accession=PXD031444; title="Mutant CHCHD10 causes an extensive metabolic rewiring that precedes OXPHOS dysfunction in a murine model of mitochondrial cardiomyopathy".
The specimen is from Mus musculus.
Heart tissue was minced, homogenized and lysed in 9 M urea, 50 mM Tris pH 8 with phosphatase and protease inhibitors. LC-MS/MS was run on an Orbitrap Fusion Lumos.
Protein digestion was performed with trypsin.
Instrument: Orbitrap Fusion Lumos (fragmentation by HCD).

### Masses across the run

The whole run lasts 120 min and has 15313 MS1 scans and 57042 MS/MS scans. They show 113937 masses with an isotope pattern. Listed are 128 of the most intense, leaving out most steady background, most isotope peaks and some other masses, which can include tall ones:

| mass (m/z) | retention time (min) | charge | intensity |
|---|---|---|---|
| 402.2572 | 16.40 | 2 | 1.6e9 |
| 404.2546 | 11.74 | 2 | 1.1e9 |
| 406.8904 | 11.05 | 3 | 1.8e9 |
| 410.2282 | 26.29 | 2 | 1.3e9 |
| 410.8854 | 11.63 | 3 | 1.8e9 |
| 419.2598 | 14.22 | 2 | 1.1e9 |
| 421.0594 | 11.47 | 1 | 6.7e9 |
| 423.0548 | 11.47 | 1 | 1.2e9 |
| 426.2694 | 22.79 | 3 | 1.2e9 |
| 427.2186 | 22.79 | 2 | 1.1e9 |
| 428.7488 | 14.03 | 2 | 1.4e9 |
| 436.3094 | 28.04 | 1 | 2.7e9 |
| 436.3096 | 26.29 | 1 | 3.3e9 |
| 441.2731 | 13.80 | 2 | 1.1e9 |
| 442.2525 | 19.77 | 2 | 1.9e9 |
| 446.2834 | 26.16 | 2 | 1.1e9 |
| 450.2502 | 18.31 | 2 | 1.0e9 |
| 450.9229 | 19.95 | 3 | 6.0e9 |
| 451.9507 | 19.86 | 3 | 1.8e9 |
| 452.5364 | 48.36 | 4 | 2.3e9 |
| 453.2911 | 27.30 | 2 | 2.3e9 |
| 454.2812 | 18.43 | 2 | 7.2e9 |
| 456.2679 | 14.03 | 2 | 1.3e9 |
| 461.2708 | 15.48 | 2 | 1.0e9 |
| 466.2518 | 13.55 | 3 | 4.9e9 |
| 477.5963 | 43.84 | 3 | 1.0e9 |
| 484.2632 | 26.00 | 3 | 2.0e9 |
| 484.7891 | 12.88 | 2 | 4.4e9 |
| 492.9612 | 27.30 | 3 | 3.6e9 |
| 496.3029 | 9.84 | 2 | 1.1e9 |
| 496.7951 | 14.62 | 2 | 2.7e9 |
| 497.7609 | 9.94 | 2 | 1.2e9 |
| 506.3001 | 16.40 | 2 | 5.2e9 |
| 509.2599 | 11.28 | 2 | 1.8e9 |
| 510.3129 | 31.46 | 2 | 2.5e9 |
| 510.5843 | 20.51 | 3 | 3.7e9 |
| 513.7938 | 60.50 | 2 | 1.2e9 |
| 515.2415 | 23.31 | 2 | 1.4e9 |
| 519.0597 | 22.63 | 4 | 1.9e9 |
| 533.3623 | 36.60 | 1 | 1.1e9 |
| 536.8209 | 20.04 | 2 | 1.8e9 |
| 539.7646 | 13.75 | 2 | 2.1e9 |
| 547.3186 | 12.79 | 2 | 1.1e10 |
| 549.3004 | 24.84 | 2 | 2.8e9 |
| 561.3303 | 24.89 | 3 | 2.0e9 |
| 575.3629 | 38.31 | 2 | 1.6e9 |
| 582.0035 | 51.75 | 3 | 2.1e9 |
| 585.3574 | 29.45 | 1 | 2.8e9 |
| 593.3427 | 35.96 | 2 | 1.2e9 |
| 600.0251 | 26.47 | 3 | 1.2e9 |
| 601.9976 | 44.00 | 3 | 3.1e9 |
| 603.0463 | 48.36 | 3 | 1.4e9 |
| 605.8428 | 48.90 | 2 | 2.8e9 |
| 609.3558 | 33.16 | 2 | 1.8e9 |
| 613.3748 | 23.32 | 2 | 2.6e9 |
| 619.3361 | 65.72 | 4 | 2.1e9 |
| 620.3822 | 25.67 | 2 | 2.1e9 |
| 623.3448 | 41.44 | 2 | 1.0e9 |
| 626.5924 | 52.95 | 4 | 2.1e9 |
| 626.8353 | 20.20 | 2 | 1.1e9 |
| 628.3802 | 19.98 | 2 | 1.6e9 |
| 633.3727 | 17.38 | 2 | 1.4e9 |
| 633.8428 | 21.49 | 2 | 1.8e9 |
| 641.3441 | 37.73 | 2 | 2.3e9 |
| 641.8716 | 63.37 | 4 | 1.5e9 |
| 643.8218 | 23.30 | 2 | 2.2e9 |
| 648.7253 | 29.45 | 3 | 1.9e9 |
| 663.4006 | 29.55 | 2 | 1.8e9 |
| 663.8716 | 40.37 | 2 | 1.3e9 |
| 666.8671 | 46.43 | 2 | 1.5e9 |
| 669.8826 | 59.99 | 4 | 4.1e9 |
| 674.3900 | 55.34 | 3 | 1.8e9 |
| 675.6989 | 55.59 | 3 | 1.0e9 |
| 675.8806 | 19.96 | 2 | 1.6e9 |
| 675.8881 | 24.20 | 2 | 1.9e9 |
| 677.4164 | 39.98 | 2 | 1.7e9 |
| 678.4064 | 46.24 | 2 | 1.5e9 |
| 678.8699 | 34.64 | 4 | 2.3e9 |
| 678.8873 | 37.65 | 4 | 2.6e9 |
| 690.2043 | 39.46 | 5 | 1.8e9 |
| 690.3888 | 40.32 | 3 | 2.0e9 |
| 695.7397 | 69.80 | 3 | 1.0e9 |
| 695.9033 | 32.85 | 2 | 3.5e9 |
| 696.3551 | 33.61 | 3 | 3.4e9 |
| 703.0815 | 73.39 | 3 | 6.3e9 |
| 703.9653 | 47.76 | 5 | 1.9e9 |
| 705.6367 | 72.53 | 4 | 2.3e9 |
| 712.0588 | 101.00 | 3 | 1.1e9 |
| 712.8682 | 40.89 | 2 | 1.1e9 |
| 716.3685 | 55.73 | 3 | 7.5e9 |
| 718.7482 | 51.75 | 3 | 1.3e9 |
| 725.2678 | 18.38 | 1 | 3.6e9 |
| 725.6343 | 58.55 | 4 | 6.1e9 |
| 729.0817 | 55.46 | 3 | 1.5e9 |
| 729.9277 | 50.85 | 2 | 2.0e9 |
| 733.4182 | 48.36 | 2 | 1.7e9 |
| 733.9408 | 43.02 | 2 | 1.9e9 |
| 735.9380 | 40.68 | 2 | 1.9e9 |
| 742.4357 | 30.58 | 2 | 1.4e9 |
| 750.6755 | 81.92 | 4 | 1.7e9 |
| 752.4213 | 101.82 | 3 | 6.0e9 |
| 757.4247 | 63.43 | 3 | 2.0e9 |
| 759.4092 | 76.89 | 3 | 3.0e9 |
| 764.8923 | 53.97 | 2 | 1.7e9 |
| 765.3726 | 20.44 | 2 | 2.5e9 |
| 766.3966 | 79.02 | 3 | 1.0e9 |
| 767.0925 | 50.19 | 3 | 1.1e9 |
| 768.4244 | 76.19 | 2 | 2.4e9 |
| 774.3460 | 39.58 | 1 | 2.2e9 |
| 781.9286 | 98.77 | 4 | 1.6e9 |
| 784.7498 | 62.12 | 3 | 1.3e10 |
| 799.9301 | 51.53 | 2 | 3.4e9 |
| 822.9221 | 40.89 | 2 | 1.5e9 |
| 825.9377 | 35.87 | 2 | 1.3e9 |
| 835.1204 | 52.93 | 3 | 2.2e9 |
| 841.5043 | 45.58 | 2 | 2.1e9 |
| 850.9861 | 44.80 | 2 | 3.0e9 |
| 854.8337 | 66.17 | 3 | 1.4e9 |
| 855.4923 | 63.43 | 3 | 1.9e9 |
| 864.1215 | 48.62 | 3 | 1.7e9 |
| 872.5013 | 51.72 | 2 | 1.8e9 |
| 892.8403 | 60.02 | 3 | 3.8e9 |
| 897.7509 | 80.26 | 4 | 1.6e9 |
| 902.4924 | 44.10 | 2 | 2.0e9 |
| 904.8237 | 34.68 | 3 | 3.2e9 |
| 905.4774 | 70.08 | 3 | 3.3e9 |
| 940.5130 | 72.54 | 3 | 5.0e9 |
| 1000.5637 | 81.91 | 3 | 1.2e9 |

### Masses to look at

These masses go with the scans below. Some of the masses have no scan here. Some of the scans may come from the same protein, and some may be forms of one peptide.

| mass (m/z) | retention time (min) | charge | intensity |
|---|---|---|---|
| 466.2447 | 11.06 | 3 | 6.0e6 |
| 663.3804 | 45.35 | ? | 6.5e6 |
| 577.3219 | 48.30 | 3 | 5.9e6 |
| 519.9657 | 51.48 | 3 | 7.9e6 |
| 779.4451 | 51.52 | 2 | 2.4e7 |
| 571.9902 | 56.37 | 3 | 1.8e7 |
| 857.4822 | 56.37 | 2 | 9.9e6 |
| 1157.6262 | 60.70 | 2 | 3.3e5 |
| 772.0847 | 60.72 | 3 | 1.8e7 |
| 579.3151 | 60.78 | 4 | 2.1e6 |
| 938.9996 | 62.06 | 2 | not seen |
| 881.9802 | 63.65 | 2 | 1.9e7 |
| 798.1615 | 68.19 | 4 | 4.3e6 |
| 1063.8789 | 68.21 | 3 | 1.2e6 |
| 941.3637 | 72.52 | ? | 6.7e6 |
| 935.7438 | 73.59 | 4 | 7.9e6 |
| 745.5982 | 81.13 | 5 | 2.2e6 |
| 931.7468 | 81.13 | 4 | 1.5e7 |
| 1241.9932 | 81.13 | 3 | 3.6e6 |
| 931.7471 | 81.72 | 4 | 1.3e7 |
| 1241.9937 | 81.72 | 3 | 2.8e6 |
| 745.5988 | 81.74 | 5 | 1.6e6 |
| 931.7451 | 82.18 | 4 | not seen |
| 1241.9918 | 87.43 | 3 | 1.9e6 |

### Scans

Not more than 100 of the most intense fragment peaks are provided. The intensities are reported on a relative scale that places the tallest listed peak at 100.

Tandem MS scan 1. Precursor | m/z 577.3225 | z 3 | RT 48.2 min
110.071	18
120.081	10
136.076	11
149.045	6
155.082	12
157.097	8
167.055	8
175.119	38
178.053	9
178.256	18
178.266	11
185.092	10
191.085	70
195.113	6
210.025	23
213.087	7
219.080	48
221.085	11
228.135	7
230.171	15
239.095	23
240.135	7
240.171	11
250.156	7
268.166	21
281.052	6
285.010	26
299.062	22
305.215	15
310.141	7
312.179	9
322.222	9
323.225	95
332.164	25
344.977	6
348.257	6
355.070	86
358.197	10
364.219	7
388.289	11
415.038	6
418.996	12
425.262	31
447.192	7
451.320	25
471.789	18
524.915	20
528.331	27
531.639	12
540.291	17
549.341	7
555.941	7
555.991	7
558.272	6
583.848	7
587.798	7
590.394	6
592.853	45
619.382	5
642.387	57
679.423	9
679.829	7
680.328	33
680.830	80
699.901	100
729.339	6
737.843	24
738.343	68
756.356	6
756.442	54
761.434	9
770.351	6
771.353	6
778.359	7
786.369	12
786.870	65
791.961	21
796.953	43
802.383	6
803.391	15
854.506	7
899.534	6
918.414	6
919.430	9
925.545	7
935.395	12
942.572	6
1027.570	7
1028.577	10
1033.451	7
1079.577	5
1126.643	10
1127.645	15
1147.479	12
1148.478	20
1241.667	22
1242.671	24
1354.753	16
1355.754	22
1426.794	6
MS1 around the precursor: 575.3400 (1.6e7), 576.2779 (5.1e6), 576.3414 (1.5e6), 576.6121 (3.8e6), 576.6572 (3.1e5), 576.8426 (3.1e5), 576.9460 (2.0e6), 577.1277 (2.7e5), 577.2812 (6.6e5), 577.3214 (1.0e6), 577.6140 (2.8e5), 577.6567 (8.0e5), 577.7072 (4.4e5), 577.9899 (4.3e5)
Assignment: M(+15.99)ALDVEIATYRK(+304.21) 99%
From: Desmin (Des, P31001)
Fragment assignments: y1 = 451.320, y5 = 942.572, y5 2+ = 471.789, y6 2+ = 528.331, y7 2+ = 592.853, y8 2+ = 642.387, y9 2+ = 699.901, y10 2+ = 756.442, y11 2+ = 791.961, b2 = 219.080, b3 = 332.164, b4 = 447.192, y2-NH3 = 590.394, y4-NH3 = 854.506, y5-NH3 = 925.545, y7-H2O 2+ = 583.848, b2-CH4SO = 155.082, b3-CH4SO = 268.166, a2 = 191.085, parent-CH4SO 3+ = 555.991, Imm-Y = 136.076, whole tag = 305.215

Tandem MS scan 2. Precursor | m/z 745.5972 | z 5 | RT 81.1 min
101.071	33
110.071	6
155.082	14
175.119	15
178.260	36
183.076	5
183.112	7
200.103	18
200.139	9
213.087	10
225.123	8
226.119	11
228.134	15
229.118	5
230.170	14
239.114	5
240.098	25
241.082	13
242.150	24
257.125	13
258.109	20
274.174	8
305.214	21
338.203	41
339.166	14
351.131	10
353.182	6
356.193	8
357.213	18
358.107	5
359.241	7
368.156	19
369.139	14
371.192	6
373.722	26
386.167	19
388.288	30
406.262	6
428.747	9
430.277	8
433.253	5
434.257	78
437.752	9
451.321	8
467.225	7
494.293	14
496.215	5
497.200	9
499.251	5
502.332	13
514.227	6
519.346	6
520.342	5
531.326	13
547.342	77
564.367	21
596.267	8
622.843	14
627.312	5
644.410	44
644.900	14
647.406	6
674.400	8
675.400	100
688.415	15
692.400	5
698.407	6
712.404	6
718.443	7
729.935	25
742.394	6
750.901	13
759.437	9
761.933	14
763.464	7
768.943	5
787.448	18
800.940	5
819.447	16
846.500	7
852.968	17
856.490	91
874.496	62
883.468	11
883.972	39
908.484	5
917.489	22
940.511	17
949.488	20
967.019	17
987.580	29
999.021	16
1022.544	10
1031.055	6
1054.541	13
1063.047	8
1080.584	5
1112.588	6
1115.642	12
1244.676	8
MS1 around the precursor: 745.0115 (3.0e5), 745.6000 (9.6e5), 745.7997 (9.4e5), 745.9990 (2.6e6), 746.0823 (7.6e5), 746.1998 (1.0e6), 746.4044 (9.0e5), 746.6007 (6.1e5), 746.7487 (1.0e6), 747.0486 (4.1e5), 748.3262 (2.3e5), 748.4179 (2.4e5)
Assignment: (+304.21)-ELQAQLQEQQVQVEMDM(+15.99)SK(+304.21)PDLTAALR 98%
From: Desmin (Des, P31001)
Fragment assignments: y1 = 175.119, y3 = 359.241, y4 = 430.277, y5 = 531.326, y6 = 644.410, y7 = 759.437, y8 = 856.490, y8 2+ = 428.747, y9 2+ = 644.900, y10 2+ = 688.415, y11 2+ = 761.933, y12 2+ = 819.447, y14 2+ = 949.488, y15 2+ = 999.021, y16 2+ = 1063.047, y17 2+ = 1112.588, b1 = 434.257, b2 = 547.342, b3 = 675.400, b5 = 874.496, b6 = 987.580, b7 = 1115.642, b8 = 1244.676, y11-CH4SO 2+ = 729.935, y12-CH4SO 2+ = 787.448, y14-CH4SO 2+ = 917.489, y15-CH4SO 2+ = 967.019, y16-CH4SO 2+ = 1031.055, y16-NH3 2+ = 1054.541, y17-CH4SO 2+ = 1080.584, a1 = 406.262, a2 = 519.346, a3 = 647.406, a5 = 846.500, int QA = 200.103, int QV-CO = 200.139, int PD = 213.087, int QV = 228.134, int VE = 229.118, int QE-H2O = 240.098, int LQ = 242.150, int QQ = 257.125, int QE = 258.109, int LQE-H2O = 353.182, int QQV = 356.193, int LTAA = 357.213, int QEQ-H2O = 368.156, int LQE = 371.192, int QEQ = 386.167, int QLQE = 499.251, int SK(+304.21)-H2O = 502.332, int QEQQ = 514.227, int SK(+304.21) = 520.342, Imm-Q = 101.071, whole tag = 305.214

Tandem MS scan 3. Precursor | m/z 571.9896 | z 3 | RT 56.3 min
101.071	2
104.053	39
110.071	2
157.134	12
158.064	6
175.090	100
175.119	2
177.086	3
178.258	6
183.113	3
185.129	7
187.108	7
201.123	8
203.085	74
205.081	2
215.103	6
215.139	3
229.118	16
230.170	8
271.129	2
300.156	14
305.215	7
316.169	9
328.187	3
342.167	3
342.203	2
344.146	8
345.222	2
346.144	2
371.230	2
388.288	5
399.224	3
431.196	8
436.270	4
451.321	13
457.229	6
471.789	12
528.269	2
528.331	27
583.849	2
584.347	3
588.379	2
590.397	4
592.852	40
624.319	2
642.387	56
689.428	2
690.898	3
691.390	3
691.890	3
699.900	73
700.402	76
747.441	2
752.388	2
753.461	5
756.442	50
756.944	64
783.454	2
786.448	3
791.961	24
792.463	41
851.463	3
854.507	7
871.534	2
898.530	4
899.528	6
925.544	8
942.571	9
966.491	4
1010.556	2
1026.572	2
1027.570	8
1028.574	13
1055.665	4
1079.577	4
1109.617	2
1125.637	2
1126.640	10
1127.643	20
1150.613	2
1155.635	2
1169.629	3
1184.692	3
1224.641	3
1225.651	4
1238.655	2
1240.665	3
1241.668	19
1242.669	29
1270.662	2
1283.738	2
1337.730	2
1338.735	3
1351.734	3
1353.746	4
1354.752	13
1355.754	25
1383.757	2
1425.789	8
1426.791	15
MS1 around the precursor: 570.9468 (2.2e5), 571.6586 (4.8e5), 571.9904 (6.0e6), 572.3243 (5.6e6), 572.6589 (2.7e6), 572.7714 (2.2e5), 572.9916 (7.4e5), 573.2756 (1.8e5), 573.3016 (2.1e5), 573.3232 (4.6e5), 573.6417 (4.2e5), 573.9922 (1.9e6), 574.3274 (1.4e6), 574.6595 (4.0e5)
Compared with scan 1, this peptide measures about 16.00 Da lighter. The peaks in common include that scan's y5, y5 2+, y6 2+, y7 2+, y8 2+, y9 2+, y10 2+ and y11 2+. Shifted by that mass: scan 1's b2 to 203.085, b3 to 316.169, b4 to 431.196.
Assignment: MALDVEIATYRK(+304.21) 99%
From: Desmin (Des, P31001)
Fragment assignments: y1 = 451.321, y4 = 871.534, y4 2+ = 436.270, y5 = 942.571, y5 2+ = 471.789, y6 2+ = 528.331, y7 = 1184.692, y7 2+ = 592.852, y8 2+ = 642.387, y9 2+ = 699.900, y10 2+ = 756.442, y11 2+ = 791.961, b2 = 203.085, b3 = 316.169, b4 = 431.196, y2-NH3 = 590.397, y3-NH3 = 753.461, y4-NH3 = 854.507, y5-NH3 = 925.544, y7-H2O 2+ = 583.849, y9-H2O 2+ = 690.898, y9-NH3 2+ = 691.390, y10-H2O 2+ = 747.441, y11-NH3 2+ = 783.454, a2 = 175.090, int AL-CO = 157.134, int AL = 185.129, int DV-CO = 187.108, int LD-CO = 201.123, int DV = 215.103, int LD = 229.118, int ALD = 300.156, int LDV = 328.187, int VEI = 342.203, int DVE = 344.146, int ALDV = 399.224, int LDVE = 457.229, Imm-M = 104.053, whole tag = 305.215, y7-H2O 2+ iso1 = 584.347, y9-NH3 2+ iso1 = 691.890, y9 2+ iso1 = 700.402, y10 2+ iso1 = 756.944, y11 2+ iso1 = 792.463

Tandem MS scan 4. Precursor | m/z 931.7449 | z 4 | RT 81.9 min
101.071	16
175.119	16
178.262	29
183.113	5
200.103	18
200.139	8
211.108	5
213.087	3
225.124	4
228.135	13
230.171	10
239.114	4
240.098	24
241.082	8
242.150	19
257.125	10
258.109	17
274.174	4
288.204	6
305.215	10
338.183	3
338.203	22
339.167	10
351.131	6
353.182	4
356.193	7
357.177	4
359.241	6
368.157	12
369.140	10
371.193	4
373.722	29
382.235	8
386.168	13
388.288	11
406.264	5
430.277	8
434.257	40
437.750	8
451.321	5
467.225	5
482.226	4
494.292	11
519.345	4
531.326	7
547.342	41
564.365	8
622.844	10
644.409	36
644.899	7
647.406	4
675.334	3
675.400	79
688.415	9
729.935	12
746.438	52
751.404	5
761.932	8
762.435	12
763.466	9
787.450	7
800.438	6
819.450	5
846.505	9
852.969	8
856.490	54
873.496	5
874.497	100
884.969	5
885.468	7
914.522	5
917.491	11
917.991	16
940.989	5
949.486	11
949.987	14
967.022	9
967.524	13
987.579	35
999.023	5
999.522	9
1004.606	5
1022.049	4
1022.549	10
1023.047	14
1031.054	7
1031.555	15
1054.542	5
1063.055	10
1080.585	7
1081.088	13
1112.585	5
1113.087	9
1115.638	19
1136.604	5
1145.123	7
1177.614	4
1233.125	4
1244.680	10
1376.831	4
Same neutral mass as scan 2, in a different charge state. The peaks in common include that scan's y9 2+, y10 2+, y11 2+, y12 2+, y14 2+, y15 2+, y16 2+ and y17 2+.
Assignment: (+304.21)-ELQAQLQEQQVQVEMDM(+15.99)SK(+304.21)PDLTAALR 98%
From: Desmin (Des, P31001)
Fragment assignments: y1 = 175.119, y2 = 288.204, y3 = 359.241, y4 = 430.277, y5 = 531.326, y6 = 644.409, y8 = 856.490, y9 2+ = 644.899, y10 2+ = 688.415, y11 2+ = 761.932, y12 2+ = 819.450, y13 2+ = 884.969, y14 2+ = 949.486, y15 2+ = 999.023, y16 2+ = 1063.055, y17 2+ = 1112.585, b1 = 434.257, b2 = 547.342, b3 = 675.400, b4 = 746.438, b5 = 874.497, b6 = 987.579, b7 = 1115.638, b8 = 1244.680, y11-CH4SO 2+ = 729.935, y12-CH4SO 2+ = 787.450, y13-CH4SO 2+ = 852.969, y14-CH4SO 2+ = 917.491, y15-CH4SO 2+ = 967.022, y16-CH4SO 2+ = 1031.054, y16-NH3 2+ = 1054.542, y17-CH4SO 2+ = 1080.585, a1 = 406.264, a2 = 519.345, a3 = 647.406, a5 = 846.505, int QA = 200.103, int QV-CO = 200.139, int PD = 213.087, int QV = 228.135, int QE-H2O = 240.098, int LQ = 242.150, int QQ = 257.125, int QE = 258.109, int QVE-H2O = 339.167, int LQE-H2O = 353.182, int QQV = 356.193, int QVE = 357.177, int QEQ-H2O = 368.157, int LQE = 371.193, int QEQ = 386.168, Imm-Q = 101.071, whole tag = 305.215, y11 2+ iso1 = 762.435, y13 2+ iso1 = 885.468, y14-CH4SO 2+ iso1 = 917.991, y14 2+ iso1 = 949.987, y15-CH4SO 2+ iso1 = 967.524, y15 2+ iso1 = 999.522, y16-CH4SO 2+ iso1 = 1031.555, y17-CH4SO 2+ iso1 = 1081.088, y17 2+ iso1 = 1113.087

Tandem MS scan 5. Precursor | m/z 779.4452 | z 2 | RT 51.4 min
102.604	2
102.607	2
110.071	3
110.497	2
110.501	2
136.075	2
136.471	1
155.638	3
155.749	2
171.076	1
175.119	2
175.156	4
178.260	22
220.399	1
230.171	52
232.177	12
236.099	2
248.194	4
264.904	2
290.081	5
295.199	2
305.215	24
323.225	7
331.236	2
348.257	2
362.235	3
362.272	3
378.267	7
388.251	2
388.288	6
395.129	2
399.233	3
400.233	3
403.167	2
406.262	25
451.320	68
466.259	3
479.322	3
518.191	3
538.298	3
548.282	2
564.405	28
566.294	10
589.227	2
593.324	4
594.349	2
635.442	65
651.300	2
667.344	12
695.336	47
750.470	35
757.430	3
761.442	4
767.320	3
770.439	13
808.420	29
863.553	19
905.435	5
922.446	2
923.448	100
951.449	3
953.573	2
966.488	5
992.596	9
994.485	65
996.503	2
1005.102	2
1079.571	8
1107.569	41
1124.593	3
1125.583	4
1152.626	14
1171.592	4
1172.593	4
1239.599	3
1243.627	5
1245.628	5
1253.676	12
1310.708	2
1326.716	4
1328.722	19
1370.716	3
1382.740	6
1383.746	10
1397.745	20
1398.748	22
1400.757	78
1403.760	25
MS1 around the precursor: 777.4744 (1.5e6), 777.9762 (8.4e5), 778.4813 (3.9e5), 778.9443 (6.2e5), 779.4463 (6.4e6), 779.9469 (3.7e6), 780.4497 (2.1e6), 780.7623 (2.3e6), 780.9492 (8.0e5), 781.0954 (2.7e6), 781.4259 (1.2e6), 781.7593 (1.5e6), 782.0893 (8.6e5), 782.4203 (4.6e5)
Assignment: (+304.21)-TC(+57.02)EIDALK(+304.21) 99%
From: Desmin (Des, P31001)
Fragment assignments: y1 = 451.320, y2 = 564.405, y3 = 635.442, y4 = 750.470, y5 = 863.553, y6 = 992.596, y7 = 1152.626, b1 = 406.262, b2 = 566.294, b3 = 695.336, b4 = 808.420, b5 = 923.448, b6 = 994.485, b7 = 1107.569, b2-H2O = 548.282, b5-H2O = 905.435, a1 = 378.267, a2 = 538.298, a3 = 667.344, a6 = 966.488, a7 = 1079.571, parent-H2O 2+ = 770.439, int C(+57.02)E = 290.081, int C(+57.02)EI = 403.167, int C(+57.02)EID = 518.191, whole tag = 305.215

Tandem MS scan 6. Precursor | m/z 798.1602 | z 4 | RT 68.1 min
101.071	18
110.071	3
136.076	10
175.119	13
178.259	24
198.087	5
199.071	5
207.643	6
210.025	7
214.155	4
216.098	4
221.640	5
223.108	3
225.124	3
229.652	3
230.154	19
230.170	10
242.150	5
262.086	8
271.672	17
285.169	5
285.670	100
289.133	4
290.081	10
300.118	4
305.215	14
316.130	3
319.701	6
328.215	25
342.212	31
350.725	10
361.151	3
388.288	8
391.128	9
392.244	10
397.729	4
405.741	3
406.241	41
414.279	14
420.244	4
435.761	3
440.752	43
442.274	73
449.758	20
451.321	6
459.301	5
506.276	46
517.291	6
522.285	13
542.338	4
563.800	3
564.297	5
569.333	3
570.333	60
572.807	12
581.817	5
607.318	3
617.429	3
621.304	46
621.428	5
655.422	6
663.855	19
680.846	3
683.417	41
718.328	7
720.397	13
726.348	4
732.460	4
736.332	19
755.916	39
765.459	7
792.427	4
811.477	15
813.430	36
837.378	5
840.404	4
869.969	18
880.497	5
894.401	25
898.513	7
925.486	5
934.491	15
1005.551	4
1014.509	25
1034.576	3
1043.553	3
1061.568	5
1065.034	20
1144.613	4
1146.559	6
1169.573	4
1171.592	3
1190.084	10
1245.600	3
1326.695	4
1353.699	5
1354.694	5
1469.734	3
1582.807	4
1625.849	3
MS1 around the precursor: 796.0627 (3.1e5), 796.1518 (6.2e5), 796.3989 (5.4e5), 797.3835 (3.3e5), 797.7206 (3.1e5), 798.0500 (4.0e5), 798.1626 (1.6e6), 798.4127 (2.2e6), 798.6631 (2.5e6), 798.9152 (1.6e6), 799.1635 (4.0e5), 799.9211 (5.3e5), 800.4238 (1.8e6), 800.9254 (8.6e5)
Assignment: (+304.21)-HQIQSYTC(+57.02)EIDALK(+304.21)GTN(+0.98)DSLMR 99%
From: Desmin (Des, P31001)
Fragment assignments: y1 = 175.119, y4 = 506.276, y5 = 621.304, y6 = 736.332, y7 = 837.378, y8 = 894.401, y9 = 1326.695, y9 2+ = 663.855, y10 2+ = 720.397, y11 2+ = 755.916, y12 = 1625.849, y12 2+ = 813.430, y13 2+ = 869.969, y14 2+ = 934.491, y15 2+ = 1014.509, y16 2+ = 1065.034, y17 2+ = 1146.559, y18 2+ = 1190.084, b1 = 442.274, b1 2+ = 221.640, b2 = 570.333, b2 2+ = 285.670, b3 = 683.417, b3 2+ = 342.212, b4 = 811.477, b4 2+ = 406.241, b5 = 898.513, b5 2+ = 449.758, b6 = 1061.568, b7 2+ = 581.817, b9 2+ = 726.348, b11 2+ = 840.404, y2-NH3 = 289.133, y14-H2O 2+ = 925.486, y19-NH3 2+ = 1245.600, b4-NH3 2+ = 397.729, b5-H2O = 880.497, b5-H2O 2+ = 440.752, b6-H2O = 1043.553, b6-H2O 2+ = 522.285, b7-H2O = 1144.613, b7-H2O 2+ = 572.807, a1 = 414.279, a2 = 542.338, a3 = 655.422, int QS-H2O = 198.087, int QI-CO = 214.155, int QS = 216.098, int QI = 242.150, int TC(+57.02) = 262.086, int C(+57.02)E = 290.081, int TC(+57.02)E = 391.128, int ALK(+304.21) = 617.429, int DALK(+304.21) = 732.460, Imm-Q = 101.071, Imm-H = 110.071, Imm-Y = 136.076, whole tag = 305.215

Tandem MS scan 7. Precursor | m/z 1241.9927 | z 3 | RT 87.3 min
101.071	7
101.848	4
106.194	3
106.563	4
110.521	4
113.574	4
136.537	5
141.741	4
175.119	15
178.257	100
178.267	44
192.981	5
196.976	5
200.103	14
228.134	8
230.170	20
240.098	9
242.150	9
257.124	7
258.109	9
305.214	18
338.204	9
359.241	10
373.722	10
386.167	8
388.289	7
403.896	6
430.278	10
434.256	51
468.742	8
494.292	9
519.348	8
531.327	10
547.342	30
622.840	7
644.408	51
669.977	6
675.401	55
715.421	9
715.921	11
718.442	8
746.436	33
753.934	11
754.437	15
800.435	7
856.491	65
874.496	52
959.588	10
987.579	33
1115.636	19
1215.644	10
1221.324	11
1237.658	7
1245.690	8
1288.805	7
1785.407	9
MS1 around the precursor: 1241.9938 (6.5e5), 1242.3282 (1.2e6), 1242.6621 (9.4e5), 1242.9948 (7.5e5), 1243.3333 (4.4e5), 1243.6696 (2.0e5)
Same neutral mass as scan 4, in a different charge state, but 5 min later. A modification may sit on another residue here, which would move the fragments between the two sites. The peaks in common include that scan's b6, b7, y1, y3, y4, y5, y6 and y8.
Assignment: (+304.21)-ELQAQLQEQQVQVEM(+15.99)DMSK(+304.21)PDLTAALR 80%; or (+304.21)-ELQAQLQEQQVQVEMDM(+15.99)SK(+304.21)PDLTAALR 20%
From: Desmin (Des, P31001)
Fragment assignments, assuming the first: y1 = 175.119, y3 = 359.241, y4 = 430.278, y5 = 531.327, y6 = 644.408, y8 = 856.491, y9 = 1288.805, y11 2+ = 753.934, b1 = 434.256, b2 = 547.342, b3 = 675.401, b4 = 746.436, b5 = 874.496, b6 = 987.579, b7 = 1115.636, a2 = 519.348, a4 = 718.442, a6 = 959.588, int QA = 200.103, int QV = 228.134, int QE-H2O = 240.098, int LQ = 242.150, int QQ = 257.124, int QE = 258.109, int QEQ = 386.167, Imm-Q = 101.071, whole tag = 305.214, y11 2+ iso1 = 754.437

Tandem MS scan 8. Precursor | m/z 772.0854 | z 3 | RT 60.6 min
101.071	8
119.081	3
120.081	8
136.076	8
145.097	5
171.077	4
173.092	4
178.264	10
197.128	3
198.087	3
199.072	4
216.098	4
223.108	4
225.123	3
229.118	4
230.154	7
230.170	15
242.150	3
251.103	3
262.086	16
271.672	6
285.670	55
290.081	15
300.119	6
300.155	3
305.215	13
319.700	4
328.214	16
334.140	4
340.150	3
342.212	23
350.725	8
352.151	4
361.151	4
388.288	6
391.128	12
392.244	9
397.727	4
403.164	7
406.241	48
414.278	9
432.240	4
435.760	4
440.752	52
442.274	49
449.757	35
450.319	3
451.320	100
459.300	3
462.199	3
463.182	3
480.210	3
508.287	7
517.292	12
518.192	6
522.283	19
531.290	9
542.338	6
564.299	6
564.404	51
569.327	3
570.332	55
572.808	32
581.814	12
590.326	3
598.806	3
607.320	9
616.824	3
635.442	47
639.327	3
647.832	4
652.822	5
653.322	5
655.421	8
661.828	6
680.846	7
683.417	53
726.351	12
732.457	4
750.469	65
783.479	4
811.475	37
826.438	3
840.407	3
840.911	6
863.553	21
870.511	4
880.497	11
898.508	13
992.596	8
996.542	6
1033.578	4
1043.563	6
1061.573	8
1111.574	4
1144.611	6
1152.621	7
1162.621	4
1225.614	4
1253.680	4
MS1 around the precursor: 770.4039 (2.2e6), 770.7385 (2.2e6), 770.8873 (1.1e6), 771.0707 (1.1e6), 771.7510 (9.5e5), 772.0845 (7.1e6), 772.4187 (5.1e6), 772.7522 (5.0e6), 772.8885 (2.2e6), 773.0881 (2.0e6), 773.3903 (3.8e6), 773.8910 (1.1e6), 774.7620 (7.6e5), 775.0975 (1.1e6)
Compared with scan 5, the neutral mass is about 756.36 Da heavier. The peaks in common include scan 5's y1, y2, y3, y4, y5, y6 and y7. Moved by the same mass: that scan's b1 to 1162.621 (b7 here).
Assignment: (+304.21)-HQIQSYTC(+57.02)EIDALK(+304.21) 99%
From: Desmin (Des, P31001)
Fragment assignments: y1 = 451.320, y2 = 564.404, y3 = 635.442, y4 = 750.469, y5 = 863.553, y6 = 992.596, y7 = 1152.621, y8 = 1253.680, b1 = 442.274, b2 = 570.332, b2 2+ = 285.670, b3 = 683.417, b3 2+ = 342.212, b4 = 811.475, b4 2+ = 406.241, b5 = 898.508, b5 2+ = 449.757, b6 = 1061.573, b6 2+ = 531.290, b7 = 1162.621, b7 2+ = 581.814, b8 2+ = 661.828, b9 2+ = 726.351, b11 2+ = 840.407, y4-H2O = 732.457, b4-NH3 2+ = 397.727, b5-H2O = 880.497, b5-H2O 2+ = 440.752, b6-H2O = 1043.563, b6-H2O 2+ = 522.283, b7-H2O = 1144.611, b7-H2O 2+ = 572.808, b8-H2O 2+ = 652.822, a1 = 414.278, a2 = 542.338, a3 = 655.421, a4 = 783.479, a5 = 870.511, a6 = 1033.578, int QS-H2O = 198.087, int QS = 216.098, int SY-CO = 223.108, int ID = 229.118, int QI = 242.150, int SY = 251.103, int TC(+57.02) = 262.086, int C(+57.02)E = 290.081, int IDA = 300.155, int SYT-H2O = 334.140, int SYT = 352.151, int TC(+57.02)E = 391.128, int C(+57.02)EI = 403.164, int QSYT = 480.210, int C(+57.02)EID = 518.192, Imm-Q = 101.071, Imm-Y = 136.076, whole tag = 305.215, b8-H2O 2+ iso1 = 653.322, b11 2+ iso1 = 840.911

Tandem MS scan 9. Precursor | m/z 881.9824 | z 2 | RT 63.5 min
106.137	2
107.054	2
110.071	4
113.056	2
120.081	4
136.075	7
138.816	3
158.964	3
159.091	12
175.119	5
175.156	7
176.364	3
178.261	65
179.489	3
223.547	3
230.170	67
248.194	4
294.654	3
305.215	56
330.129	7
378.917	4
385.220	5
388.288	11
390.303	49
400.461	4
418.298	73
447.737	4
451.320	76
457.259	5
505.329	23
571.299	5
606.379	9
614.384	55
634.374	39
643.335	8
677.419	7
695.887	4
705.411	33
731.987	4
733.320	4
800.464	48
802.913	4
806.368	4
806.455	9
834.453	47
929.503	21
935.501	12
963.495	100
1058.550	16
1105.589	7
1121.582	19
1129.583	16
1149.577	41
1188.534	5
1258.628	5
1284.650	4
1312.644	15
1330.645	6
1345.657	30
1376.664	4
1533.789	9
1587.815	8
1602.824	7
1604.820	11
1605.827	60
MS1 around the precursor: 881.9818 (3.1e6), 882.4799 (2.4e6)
Assignment: (+304.21)-ISEAEEWYK(+304.21) 99%
From: Desmin (Des, P31001)
Fragment assignments: y1 = 451.320, y2 = 614.384, y3 = 800.464, y4 = 929.503, y5 = 1058.550, y6 = 1129.583, y7 = 1258.628, y8 = 1345.657, b1 = 418.298, b2 = 505.329, b3 = 634.374, b4 = 705.411, b5 = 834.453, b6 = 963.495, b7 = 1149.577, b8 = 1312.644, a1 = 390.303, a3 = 606.379, a4 = 677.419, a5 = 806.455, a6 = 935.501, a7 = 1121.582, a8 = 1284.650, int EAE = 330.129, Imm-Y = 136.075, Imm-W = 159.091, whole tag = 305.215

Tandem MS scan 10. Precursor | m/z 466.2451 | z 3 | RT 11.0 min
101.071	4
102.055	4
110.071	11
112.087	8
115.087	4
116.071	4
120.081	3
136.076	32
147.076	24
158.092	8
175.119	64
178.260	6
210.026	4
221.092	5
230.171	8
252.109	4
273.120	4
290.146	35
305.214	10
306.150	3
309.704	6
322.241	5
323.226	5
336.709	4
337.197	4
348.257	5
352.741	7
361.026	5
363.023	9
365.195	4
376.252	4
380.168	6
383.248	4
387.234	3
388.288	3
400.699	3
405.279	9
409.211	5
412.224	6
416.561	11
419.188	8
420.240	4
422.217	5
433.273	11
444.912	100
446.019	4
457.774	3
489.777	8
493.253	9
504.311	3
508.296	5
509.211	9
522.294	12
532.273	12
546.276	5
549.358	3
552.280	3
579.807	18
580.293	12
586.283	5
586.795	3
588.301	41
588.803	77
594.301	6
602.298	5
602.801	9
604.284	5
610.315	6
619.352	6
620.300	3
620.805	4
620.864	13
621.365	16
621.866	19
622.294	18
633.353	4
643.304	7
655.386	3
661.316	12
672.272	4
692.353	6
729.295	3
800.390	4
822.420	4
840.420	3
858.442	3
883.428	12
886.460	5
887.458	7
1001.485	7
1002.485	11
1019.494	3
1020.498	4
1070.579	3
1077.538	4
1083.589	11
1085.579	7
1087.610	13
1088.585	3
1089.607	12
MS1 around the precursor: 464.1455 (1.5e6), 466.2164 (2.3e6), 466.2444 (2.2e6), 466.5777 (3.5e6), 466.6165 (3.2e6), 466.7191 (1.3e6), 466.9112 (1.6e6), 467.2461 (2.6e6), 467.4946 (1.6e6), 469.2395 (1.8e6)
Assignment: (+304.21)-QM(+15.99)RELEDR 99%
From: Desmin (Des, P31001)
Fragment assignments: y1 = 175.119, y2 = 290.146, y3 = 419.188, y4 = 532.273, y5 = 661.316, y6 2+ = 409.211, b1 = 433.273, b5 2+ = 489.777, y1-NH3 = 158.092, y2-NH3 = 273.120, y5-H2O = 643.304, y6-NH3 = 800.390, y6-NH3 2+ = 400.699, b7-H2O 2+ = 602.801, a1 = 405.279, parent-CH4SO 3+ = 444.912, Imm-Q = 101.071, Imm-E = 102.055, Imm-R-NH3 = 112.087, whole tag = 305.214

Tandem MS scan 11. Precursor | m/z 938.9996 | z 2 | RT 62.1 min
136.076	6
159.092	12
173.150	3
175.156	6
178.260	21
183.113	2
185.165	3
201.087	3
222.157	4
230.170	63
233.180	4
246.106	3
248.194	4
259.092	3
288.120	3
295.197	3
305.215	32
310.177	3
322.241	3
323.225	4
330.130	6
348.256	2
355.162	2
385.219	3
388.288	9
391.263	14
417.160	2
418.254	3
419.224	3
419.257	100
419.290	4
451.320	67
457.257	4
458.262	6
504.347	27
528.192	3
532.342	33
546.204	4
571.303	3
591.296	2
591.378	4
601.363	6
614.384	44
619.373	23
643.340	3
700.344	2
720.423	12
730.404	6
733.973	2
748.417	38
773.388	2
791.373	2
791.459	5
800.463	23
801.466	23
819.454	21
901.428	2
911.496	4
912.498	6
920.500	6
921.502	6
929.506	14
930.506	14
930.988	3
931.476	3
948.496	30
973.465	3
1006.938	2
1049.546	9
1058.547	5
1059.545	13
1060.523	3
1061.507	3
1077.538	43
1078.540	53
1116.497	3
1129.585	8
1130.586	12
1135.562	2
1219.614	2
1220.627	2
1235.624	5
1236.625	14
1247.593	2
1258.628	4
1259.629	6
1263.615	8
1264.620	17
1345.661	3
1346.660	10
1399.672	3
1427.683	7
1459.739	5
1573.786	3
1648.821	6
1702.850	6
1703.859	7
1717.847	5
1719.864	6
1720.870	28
Relative to scan 9, this peptide measures about 114.03 Da heavier. Shared peaks include that scan's y1, y2, y3, y4, y5, y6, y7 and y8. Shifted by that mass: scan 9's b1 to 532.342 (b2 here), b2 to 619.373 (b3 here), b3 to 748.417 (b4 here), b4 to 819.454 (b5 here), b5 to 948.496 (b6 here).
Assignment: (+304.21)-NISEAEEWYK(+304.21) 99%
From: Desmin (Des, P31001)
Fragment assignments: y1 = 451.320, y2 = 614.384, y3 = 800.463, y4 = 929.506, y5 = 1058.547, y6 = 1129.585, y7 = 1258.628, y8 = 1345.661, b1 = 419.257, b2 = 532.342, b3 = 619.373, b4 = 748.417, b5 = 819.454, b6 = 948.496, b7 = 1077.538, b8 = 1263.615, y4-H2O = 911.496, b3-H2O = 601.363, b4-H2O = 730.404, b6-NH3 = 931.476, a1 = 391.263, a2 = 504.347, a3 = 591.378, a4 = 720.423, a5 = 791.459, a6 = 920.500, a7 = 1049.546, a8 = 1235.624, int EA = 201.087, int EE = 259.092, int SEA = 288.120, int EAE = 330.130, int SEAE = 417.160, Imm-Y = 136.076, Imm-W = 159.092, whole tag = 305.215, y3 iso1 = 801.466, a6 iso1 = 921.502, y4 iso1 = 930.506, b7 iso1 = 1078.540, y7 iso1 = 1259.629

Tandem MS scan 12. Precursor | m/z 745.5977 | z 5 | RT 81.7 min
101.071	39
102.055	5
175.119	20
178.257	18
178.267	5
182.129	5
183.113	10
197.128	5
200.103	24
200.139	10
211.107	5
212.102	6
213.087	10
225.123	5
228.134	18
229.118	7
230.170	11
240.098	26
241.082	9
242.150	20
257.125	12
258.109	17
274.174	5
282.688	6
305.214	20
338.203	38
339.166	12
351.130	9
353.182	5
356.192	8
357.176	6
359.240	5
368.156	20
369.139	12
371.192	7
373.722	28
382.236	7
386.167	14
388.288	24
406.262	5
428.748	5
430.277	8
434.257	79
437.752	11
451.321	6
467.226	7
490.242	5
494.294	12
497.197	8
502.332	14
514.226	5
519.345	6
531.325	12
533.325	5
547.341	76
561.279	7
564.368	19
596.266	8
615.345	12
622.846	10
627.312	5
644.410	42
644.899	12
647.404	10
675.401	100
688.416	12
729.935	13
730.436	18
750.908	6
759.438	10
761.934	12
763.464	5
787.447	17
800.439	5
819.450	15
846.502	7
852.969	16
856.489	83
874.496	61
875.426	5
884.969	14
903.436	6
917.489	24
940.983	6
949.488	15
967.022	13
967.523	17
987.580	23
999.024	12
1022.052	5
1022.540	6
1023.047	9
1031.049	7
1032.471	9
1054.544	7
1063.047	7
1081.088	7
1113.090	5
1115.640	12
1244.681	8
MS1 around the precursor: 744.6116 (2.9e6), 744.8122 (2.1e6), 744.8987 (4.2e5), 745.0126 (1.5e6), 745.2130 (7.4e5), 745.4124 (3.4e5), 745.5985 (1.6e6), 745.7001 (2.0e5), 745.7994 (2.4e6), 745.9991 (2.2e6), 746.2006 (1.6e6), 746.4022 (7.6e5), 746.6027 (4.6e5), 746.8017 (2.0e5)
Same neutral mass as scan 4, at another charge and at about the same time. Recurring here: scan 4's y9 2+, y10 2+, y11 2+, y12 2+, y13 2+, y14 2+, y15 2+ and y16 2+.
Assignment: (+304.21)-ELQAQLQEQQVQVEMDM(+15.99)SK(+304.21)PDLTAALR 98%
From: Desmin (Des, P31001)
Fragment assignments: y1 = 175.119, y3 = 359.240, y4 = 430.277, y5 = 531.325, y6 = 644.410, y7 = 759.438, y8 = 856.489, y8 2+ = 428.748, y9 2+ = 644.899, y10 2+ = 688.416, y11 2+ = 761.934, y12 2+ = 819.450, y13 2+ = 884.969, y14 2+ = 949.488, y15 2+ = 999.024, y16 2+ = 1063.047, b1 = 434.257, b2 = 547.341, b3 = 675.401, b5 = 874.496, b6 = 987.580, b7 = 1115.640, b8 = 1244.681, y11-CH4SO 2+ = 729.935, y12-CH4SO 2+ = 787.447, y13-CH4SO 2+ = 852.969, y14-CH4SO 2+ = 917.489, y14-NH3 2+ = 940.983, y15-CH4SO 2+ = 967.022, y16-CH4SO 2+ = 1031.049, y16-NH3 2+ = 1054.544, a1 = 406.262, a2 = 519.345, a3 = 647.404, a5 = 846.502, int QA = 200.103, int QV-CO = 200.139, int VE-H2O = 211.107, int PD = 213.087, int QV = 228.134, int VE = 229.118, int QE-H2O = 240.098, int LQ = 242.150, int QQ = 257.125, int QE = 258.109, int QVE-H2O = 339.166, int LQE-H2O = 353.182, int QQV = 356.192, int QVE = 357.176, int QEQ-H2O = 368.156, int LQE = 371.192, int QEQ = 386.167, int QEQQ = 514.226, Imm-Q = 101.071, Imm-E = 102.055, whole tag = 305.214, y11-CH4SO 2+ iso1 = 730.436, y15-CH4SO 2+ iso1 = 967.523

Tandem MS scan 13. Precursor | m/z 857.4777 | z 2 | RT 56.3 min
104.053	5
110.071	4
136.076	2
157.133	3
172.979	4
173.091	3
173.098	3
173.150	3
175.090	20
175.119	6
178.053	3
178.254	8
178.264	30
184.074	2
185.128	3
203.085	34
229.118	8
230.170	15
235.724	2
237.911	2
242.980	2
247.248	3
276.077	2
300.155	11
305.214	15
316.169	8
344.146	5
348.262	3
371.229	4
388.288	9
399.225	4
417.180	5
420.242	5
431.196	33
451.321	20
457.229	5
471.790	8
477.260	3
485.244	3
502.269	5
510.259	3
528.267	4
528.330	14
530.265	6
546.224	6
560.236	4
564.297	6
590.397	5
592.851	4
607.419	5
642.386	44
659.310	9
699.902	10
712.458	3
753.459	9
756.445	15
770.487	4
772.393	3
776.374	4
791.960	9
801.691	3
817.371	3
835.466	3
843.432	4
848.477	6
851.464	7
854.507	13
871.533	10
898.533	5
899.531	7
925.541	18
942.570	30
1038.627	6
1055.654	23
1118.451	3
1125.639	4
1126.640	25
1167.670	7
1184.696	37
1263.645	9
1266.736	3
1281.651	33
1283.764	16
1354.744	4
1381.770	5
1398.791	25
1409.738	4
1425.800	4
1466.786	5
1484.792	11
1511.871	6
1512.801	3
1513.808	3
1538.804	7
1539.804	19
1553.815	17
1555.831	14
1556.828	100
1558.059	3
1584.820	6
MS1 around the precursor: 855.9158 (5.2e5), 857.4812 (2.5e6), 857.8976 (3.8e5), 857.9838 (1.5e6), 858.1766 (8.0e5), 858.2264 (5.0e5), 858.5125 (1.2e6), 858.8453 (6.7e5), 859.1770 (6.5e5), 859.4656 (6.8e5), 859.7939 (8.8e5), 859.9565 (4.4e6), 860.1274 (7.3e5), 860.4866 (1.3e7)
The same neutral mass as scan 3, in a different charge state and at about the same time. Shared peaks include that scan's y5, y6 2+, y7, y7 2+, y8 2+, y9 2+, y10 2+ and y11 2+.
Assignment: MALDVEIATYRK(+304.21) 99%
From: Desmin (Des, P31001)
Fragment assignments: y1 = 451.321, y2 = 607.419, y3 = 770.487, y4 = 871.533, y5 = 942.570, y6 = 1055.654, y6 2+ = 528.330, y7 = 1184.696, y7 2+ = 592.851, y8 = 1283.764, y8 2+ = 642.386, y9 = 1398.791, y9 2+ = 699.902, y10 = 1511.871, y10 2+ = 756.445, y11 2+ = 791.960, b2 = 203.085, b3 = 316.169, b4 = 431.196, b5 = 530.265, b6 = 659.310, b7 = 772.393, b8 = 843.432, b11 = 1263.645, y2-NH3 = 590.397, y3-NH3 = 753.459, y4-NH3 = 854.507, y5-NH3 = 925.541, y6-NH3 = 1038.627, y7-NH3 = 1167.670, y8-NH3 = 1266.736, y9-NH3 = 1381.770, a2 = 175.090, a5 = 502.269, parent-H2O 2+ = 848.477, int AL-CO = 157.133, int AT = 173.091, int AL = 185.128, int LD = 229.118, int ALD = 300.155, int DVE = 344.146, int ALDV = 399.225, int LDVE = 457.229, Imm-M = 104.053, Imm-Y = 136.076, whole tag = 305.214

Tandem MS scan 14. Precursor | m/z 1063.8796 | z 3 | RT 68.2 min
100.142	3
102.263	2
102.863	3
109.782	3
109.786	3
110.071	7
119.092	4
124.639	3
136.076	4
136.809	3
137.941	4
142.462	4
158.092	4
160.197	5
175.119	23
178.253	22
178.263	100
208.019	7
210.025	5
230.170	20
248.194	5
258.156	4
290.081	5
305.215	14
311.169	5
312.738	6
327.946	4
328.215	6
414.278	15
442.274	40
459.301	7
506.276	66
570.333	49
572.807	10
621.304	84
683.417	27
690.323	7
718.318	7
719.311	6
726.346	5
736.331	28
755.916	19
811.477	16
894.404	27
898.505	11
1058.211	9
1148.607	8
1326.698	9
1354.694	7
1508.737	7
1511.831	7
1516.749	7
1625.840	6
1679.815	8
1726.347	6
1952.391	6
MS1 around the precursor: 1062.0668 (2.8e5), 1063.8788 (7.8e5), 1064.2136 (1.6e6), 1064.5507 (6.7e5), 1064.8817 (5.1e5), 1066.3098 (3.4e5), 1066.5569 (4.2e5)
The same neutral mass as scan 6, in a different charge state and at about the same time. The peaks in common include scan 6's y1, y4, y5, y6, y8, y9, y11 2+ and y12.
Assignment: (+304.21)-HQIQSYTC(+57.02)EIDALK(+304.21)GTN(+0.98)DSLMR 99%
From: Desmin (Des, P31001)
Fragment assignments: y1 = 175.119, y4 = 506.276, y5 = 621.304, y6 = 736.331, y8 = 894.404, y9 = 1326.698, y11 2+ = 755.916, y12 = 1625.840, b1 = 442.274, b2 = 570.333, b3 = 683.417, b4 = 811.477, b5 = 898.505, b9 2+ = 726.346, b11 = 1679.815, b14 2+ = 1148.607, y1-NH3 = 158.092, y6-H2O = 718.318, y6-NH3 = 719.311, b7-H2O 2+ = 572.807, a1 = 414.278, parent-NH3 3+ = 1058.211, int C(+57.02)E = 290.081, Imm-H = 110.071, Imm-Y = 136.076, whole tag = 305.215

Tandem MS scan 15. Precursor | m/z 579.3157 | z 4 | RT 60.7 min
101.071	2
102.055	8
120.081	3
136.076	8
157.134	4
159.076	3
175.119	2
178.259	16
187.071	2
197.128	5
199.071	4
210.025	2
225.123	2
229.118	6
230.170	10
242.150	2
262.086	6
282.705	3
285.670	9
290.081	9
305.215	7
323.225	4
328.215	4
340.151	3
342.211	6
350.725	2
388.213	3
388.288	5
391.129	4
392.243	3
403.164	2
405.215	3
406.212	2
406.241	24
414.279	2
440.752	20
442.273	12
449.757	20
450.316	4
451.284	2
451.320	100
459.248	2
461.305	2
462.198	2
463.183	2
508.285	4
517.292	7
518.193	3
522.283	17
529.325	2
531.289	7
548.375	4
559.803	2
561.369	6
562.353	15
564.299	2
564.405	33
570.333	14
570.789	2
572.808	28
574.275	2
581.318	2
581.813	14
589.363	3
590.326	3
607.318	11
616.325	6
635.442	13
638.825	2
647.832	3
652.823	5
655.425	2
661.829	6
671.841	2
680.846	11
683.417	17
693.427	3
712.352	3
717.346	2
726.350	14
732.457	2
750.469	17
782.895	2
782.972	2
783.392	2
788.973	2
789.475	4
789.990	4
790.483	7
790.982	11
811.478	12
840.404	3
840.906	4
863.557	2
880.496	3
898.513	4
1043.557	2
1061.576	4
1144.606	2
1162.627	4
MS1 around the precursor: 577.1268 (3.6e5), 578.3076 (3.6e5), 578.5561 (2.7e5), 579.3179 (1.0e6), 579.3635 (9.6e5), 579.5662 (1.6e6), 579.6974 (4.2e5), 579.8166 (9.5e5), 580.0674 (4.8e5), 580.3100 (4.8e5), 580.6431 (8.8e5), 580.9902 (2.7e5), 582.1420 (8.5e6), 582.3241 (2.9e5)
The same neutral mass as scan 8, in a different charge state and at about the same time. Shared peaks include that scan's b8 2+, b9 2+, b11 2+, y1, y2, y3, y4 and y5.
Assignment: (+304.21)-HQIQSYTC(+57.02)EIDALK(+304.21) 99%
From: Desmin (Des, P31001)
Fragment assignments: y1 = 451.320, y2 = 564.405, y2 2+ = 282.705, y3 = 635.442, y4 = 750.469, y5 = 863.557, b1 = 442.273, b2 = 570.333, b2 2+ = 285.670, b3 = 683.417, b3 2+ = 342.211, b4 = 811.478, b4 2+ = 406.241, b5 = 898.513, b5 2+ = 449.757, b6 = 1061.576, b6 2+ = 531.289, b7 = 1162.627, b7 2+ = 581.813, b8 2+ = 661.829, b9 2+ = 726.350, b10 2+ = 782.895, b11 2+ = 840.404, y4-H2O = 732.457, b5-H2O = 880.496, b5-H2O 2+ = 440.752, b6-H2O = 1043.557, b6-H2O 2+ = 522.283, b7-H2O = 1144.606, b7-H2O 2+ = 572.808, b8-H2O 2+ = 652.823, b9-H2O 2+ = 717.346, a1 = 414.279, a3 = 655.425, int DA-CO = 159.076, int DA = 187.071, int ID = 229.118, int QI = 242.150, int TC(+57.02) = 262.086, int C(+57.02)E = 290.081, int TC(+57.02)E = 391.129, int C(+57.02)EI = 403.164, int C(+57.02)EID = 518.193, Imm-Q = 101.071, Imm-E = 102.055, Imm-Y = 136.076, whole tag = 305.215, b10 2+ iso1 = 783.392, b11 2+ iso1 = 840.906

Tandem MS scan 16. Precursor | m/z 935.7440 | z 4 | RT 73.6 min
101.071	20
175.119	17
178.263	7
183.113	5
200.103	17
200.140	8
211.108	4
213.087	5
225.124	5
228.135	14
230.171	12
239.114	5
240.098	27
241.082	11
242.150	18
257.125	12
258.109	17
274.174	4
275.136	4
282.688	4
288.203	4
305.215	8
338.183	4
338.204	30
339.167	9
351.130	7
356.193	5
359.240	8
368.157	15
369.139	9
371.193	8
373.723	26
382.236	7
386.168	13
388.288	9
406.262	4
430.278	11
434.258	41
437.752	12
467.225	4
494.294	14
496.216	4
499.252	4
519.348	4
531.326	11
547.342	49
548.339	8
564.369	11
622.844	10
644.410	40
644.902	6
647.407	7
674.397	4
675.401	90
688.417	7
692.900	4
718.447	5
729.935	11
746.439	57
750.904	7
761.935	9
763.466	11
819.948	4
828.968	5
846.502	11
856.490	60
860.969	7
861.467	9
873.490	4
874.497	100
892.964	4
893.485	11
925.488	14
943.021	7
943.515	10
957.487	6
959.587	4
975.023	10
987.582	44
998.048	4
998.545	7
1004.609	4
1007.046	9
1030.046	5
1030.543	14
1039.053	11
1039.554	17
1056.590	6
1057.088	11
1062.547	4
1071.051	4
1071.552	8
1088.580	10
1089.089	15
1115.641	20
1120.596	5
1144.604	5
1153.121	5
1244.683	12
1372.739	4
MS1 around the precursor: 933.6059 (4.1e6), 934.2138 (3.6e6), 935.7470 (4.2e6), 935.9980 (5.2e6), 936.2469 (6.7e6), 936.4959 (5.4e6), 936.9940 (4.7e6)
Compared with scan 12, this peptide measures about 15.99 Da heavier. Shared peaks include that scan's y3, y4, y5, y6, y8, y9 2+, y10 2+ and y11 2+. Shifted by that mass, divided by the ion's charge: that scan's y13 2+ to 892.964, y14 2+ to 957.487, y16 2+ to 1071.051.
Assignment: (+304.21)-ELQAQLQEQQVQVEM(+15.99)DM(+15.99)SK(+304.21)PDLTAALR 99%
From: Desmin (Des, P31001)
Fragment assignments: y1 = 175.119, y2 = 288.203, y3 = 359.240, y4 = 430.278, y5 = 531.326, y6 = 644.410, y8 = 856.490, y9 2+ = 644.902, y10 2+ = 688.417, y11 2+ = 761.935, y13 2+ = 892.964, y14 2+ = 957.487, y16 2+ = 1071.051, y17 2+ = 1120.596, b1 = 434.258, b2 = 547.342, b3 = 675.401, b4 = 746.439, b5 = 874.497, b6 = 987.582, b7 = 1115.641, b8 = 1244.683, b9 = 1372.739, y11-CH4SO 2+ = 729.935, y13-CH4SO 2+ = 860.969, y14-CH4SO 2+ = 925.488, y16-CH4SO 2+ = 1039.053, y16-NH3 2+ = 1062.547, y17-CH4SO 2+ = 1088.580, a1 = 406.262, a2 = 519.348, a3 = 647.407, a4 = 718.447, a5 = 846.502, a6 = 959.587, int QA = 200.103, int QV-CO = 200.140, int PD = 213.087, int QV = 228.135, int QE-H2O = 240.098, int LQ = 242.150, int QQ = 257.125, int QE = 258.109, int QQV = 356.193, int QEQ-H2O = 368.157, int LQE = 371.193, int QEQ = 386.168, int QLQE = 499.252, Imm-Q = 101.071, whole tag = 305.215, y13-CH4SO 2+ iso1 = 861.467, y16-CH4SO 2+ iso1 = 1039.554, y16 2+ iso1 = 1071.552, y17-CH4SO 2+ iso1 = 1089.089

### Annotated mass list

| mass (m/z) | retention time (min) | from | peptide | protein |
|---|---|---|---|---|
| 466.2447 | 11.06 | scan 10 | (+304.21)-QM(+15.99)RELEDR | Des |
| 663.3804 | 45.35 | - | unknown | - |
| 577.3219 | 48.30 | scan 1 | M(+15.99)ALDVEIATYRK(+304.21) | Des |
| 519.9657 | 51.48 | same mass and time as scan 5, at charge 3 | (+304.21)-TC(+57.02)EIDALK(+304.21) | Des |
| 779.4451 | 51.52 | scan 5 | (+304.21)-TC(+57.02)EIDALK(+304.21) | Des |
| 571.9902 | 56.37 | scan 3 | MALDVEIATYRK(+304.21) | Des |
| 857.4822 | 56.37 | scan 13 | MALDVEIATYRK(+304.21) | Des |
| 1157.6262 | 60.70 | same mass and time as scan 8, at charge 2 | (+304.21)-HQIQSYTC(+57.02)EIDALK(+304.21) | Des |
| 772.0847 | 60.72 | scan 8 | (+304.21)-HQIQSYTC(+57.02)EIDALK(+304.21) | Des |
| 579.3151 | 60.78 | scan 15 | (+304.21)-HQIQSYTC(+57.02)EIDALK(+304.21) | Des |
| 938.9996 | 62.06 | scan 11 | (+304.21)-NISEAEEWYK(+304.21) | Des |
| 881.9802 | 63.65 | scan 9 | (+304.21)-ISEAEEWYK(+304.21) | Des |
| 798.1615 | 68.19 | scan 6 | (+304.21)-HQIQSYTC(+57.02)EIDALK(+304.21)GTN(+0.98)DSLMR | Des |
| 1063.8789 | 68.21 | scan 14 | (+304.21)-HQIQSYTC(+57.02)EIDALK(+304.21)GTN(+0.98)DSLMR | Des |
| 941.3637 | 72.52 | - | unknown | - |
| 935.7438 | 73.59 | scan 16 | (+304.21)-ELQAQLQEQQVQVEM(+15.99)DM(+15.99)SK(+304.21)PDLTAALR | Des |
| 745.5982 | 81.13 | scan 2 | (+304.21)-ELQAQLQEQQVQVEMDM(+15.99)SK(+304.21)PDLTAALR | Des |
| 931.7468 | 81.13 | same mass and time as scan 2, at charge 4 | (+304.21)-ELQAQLQEQQVQVEMDM(+15.99)SK(+304.21)PDLTAALR | Des |
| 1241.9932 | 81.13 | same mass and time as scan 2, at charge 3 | (+304.21)-ELQAQLQEQQVQVEMDM(+15.99)SK(+304.21)PDLTAALR | Des |
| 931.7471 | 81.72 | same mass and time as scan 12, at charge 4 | (+304.21)-ELQAQLQEQQVQVEMDM(+15.99)SK(+304.21)PDLTAALR | Des |
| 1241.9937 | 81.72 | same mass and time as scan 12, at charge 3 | (+304.21)-ELQAQLQEQQVQVEMDM(+15.99)SK(+304.21)PDLTAALR | Des |
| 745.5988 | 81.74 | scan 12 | (+304.21)-ELQAQLQEQQVQVEMDM(+15.99)SK(+304.21)PDLTAALR | Des |
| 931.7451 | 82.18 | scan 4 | (+304.21)-ELQAQLQEQQVQVEMDM(+15.99)SK(+304.21)PDLTAALR | Des |
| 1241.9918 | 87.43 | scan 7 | (+304.21)-ELQAQLQEQQVQVEM(+15.99)DMSK(+304.21)PDLTAALR (site uncertain) | Des |

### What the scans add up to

- Scans 1, 2, 3, 4, 5, 6, 7, 8, 9, 10, 11, 12, 13, 14, 15 and 16: 8 peptides of Desmin (Des, P31001). These scans cover residues 248-274, 287-296, 325-354 and 395-406 of its 469 residues.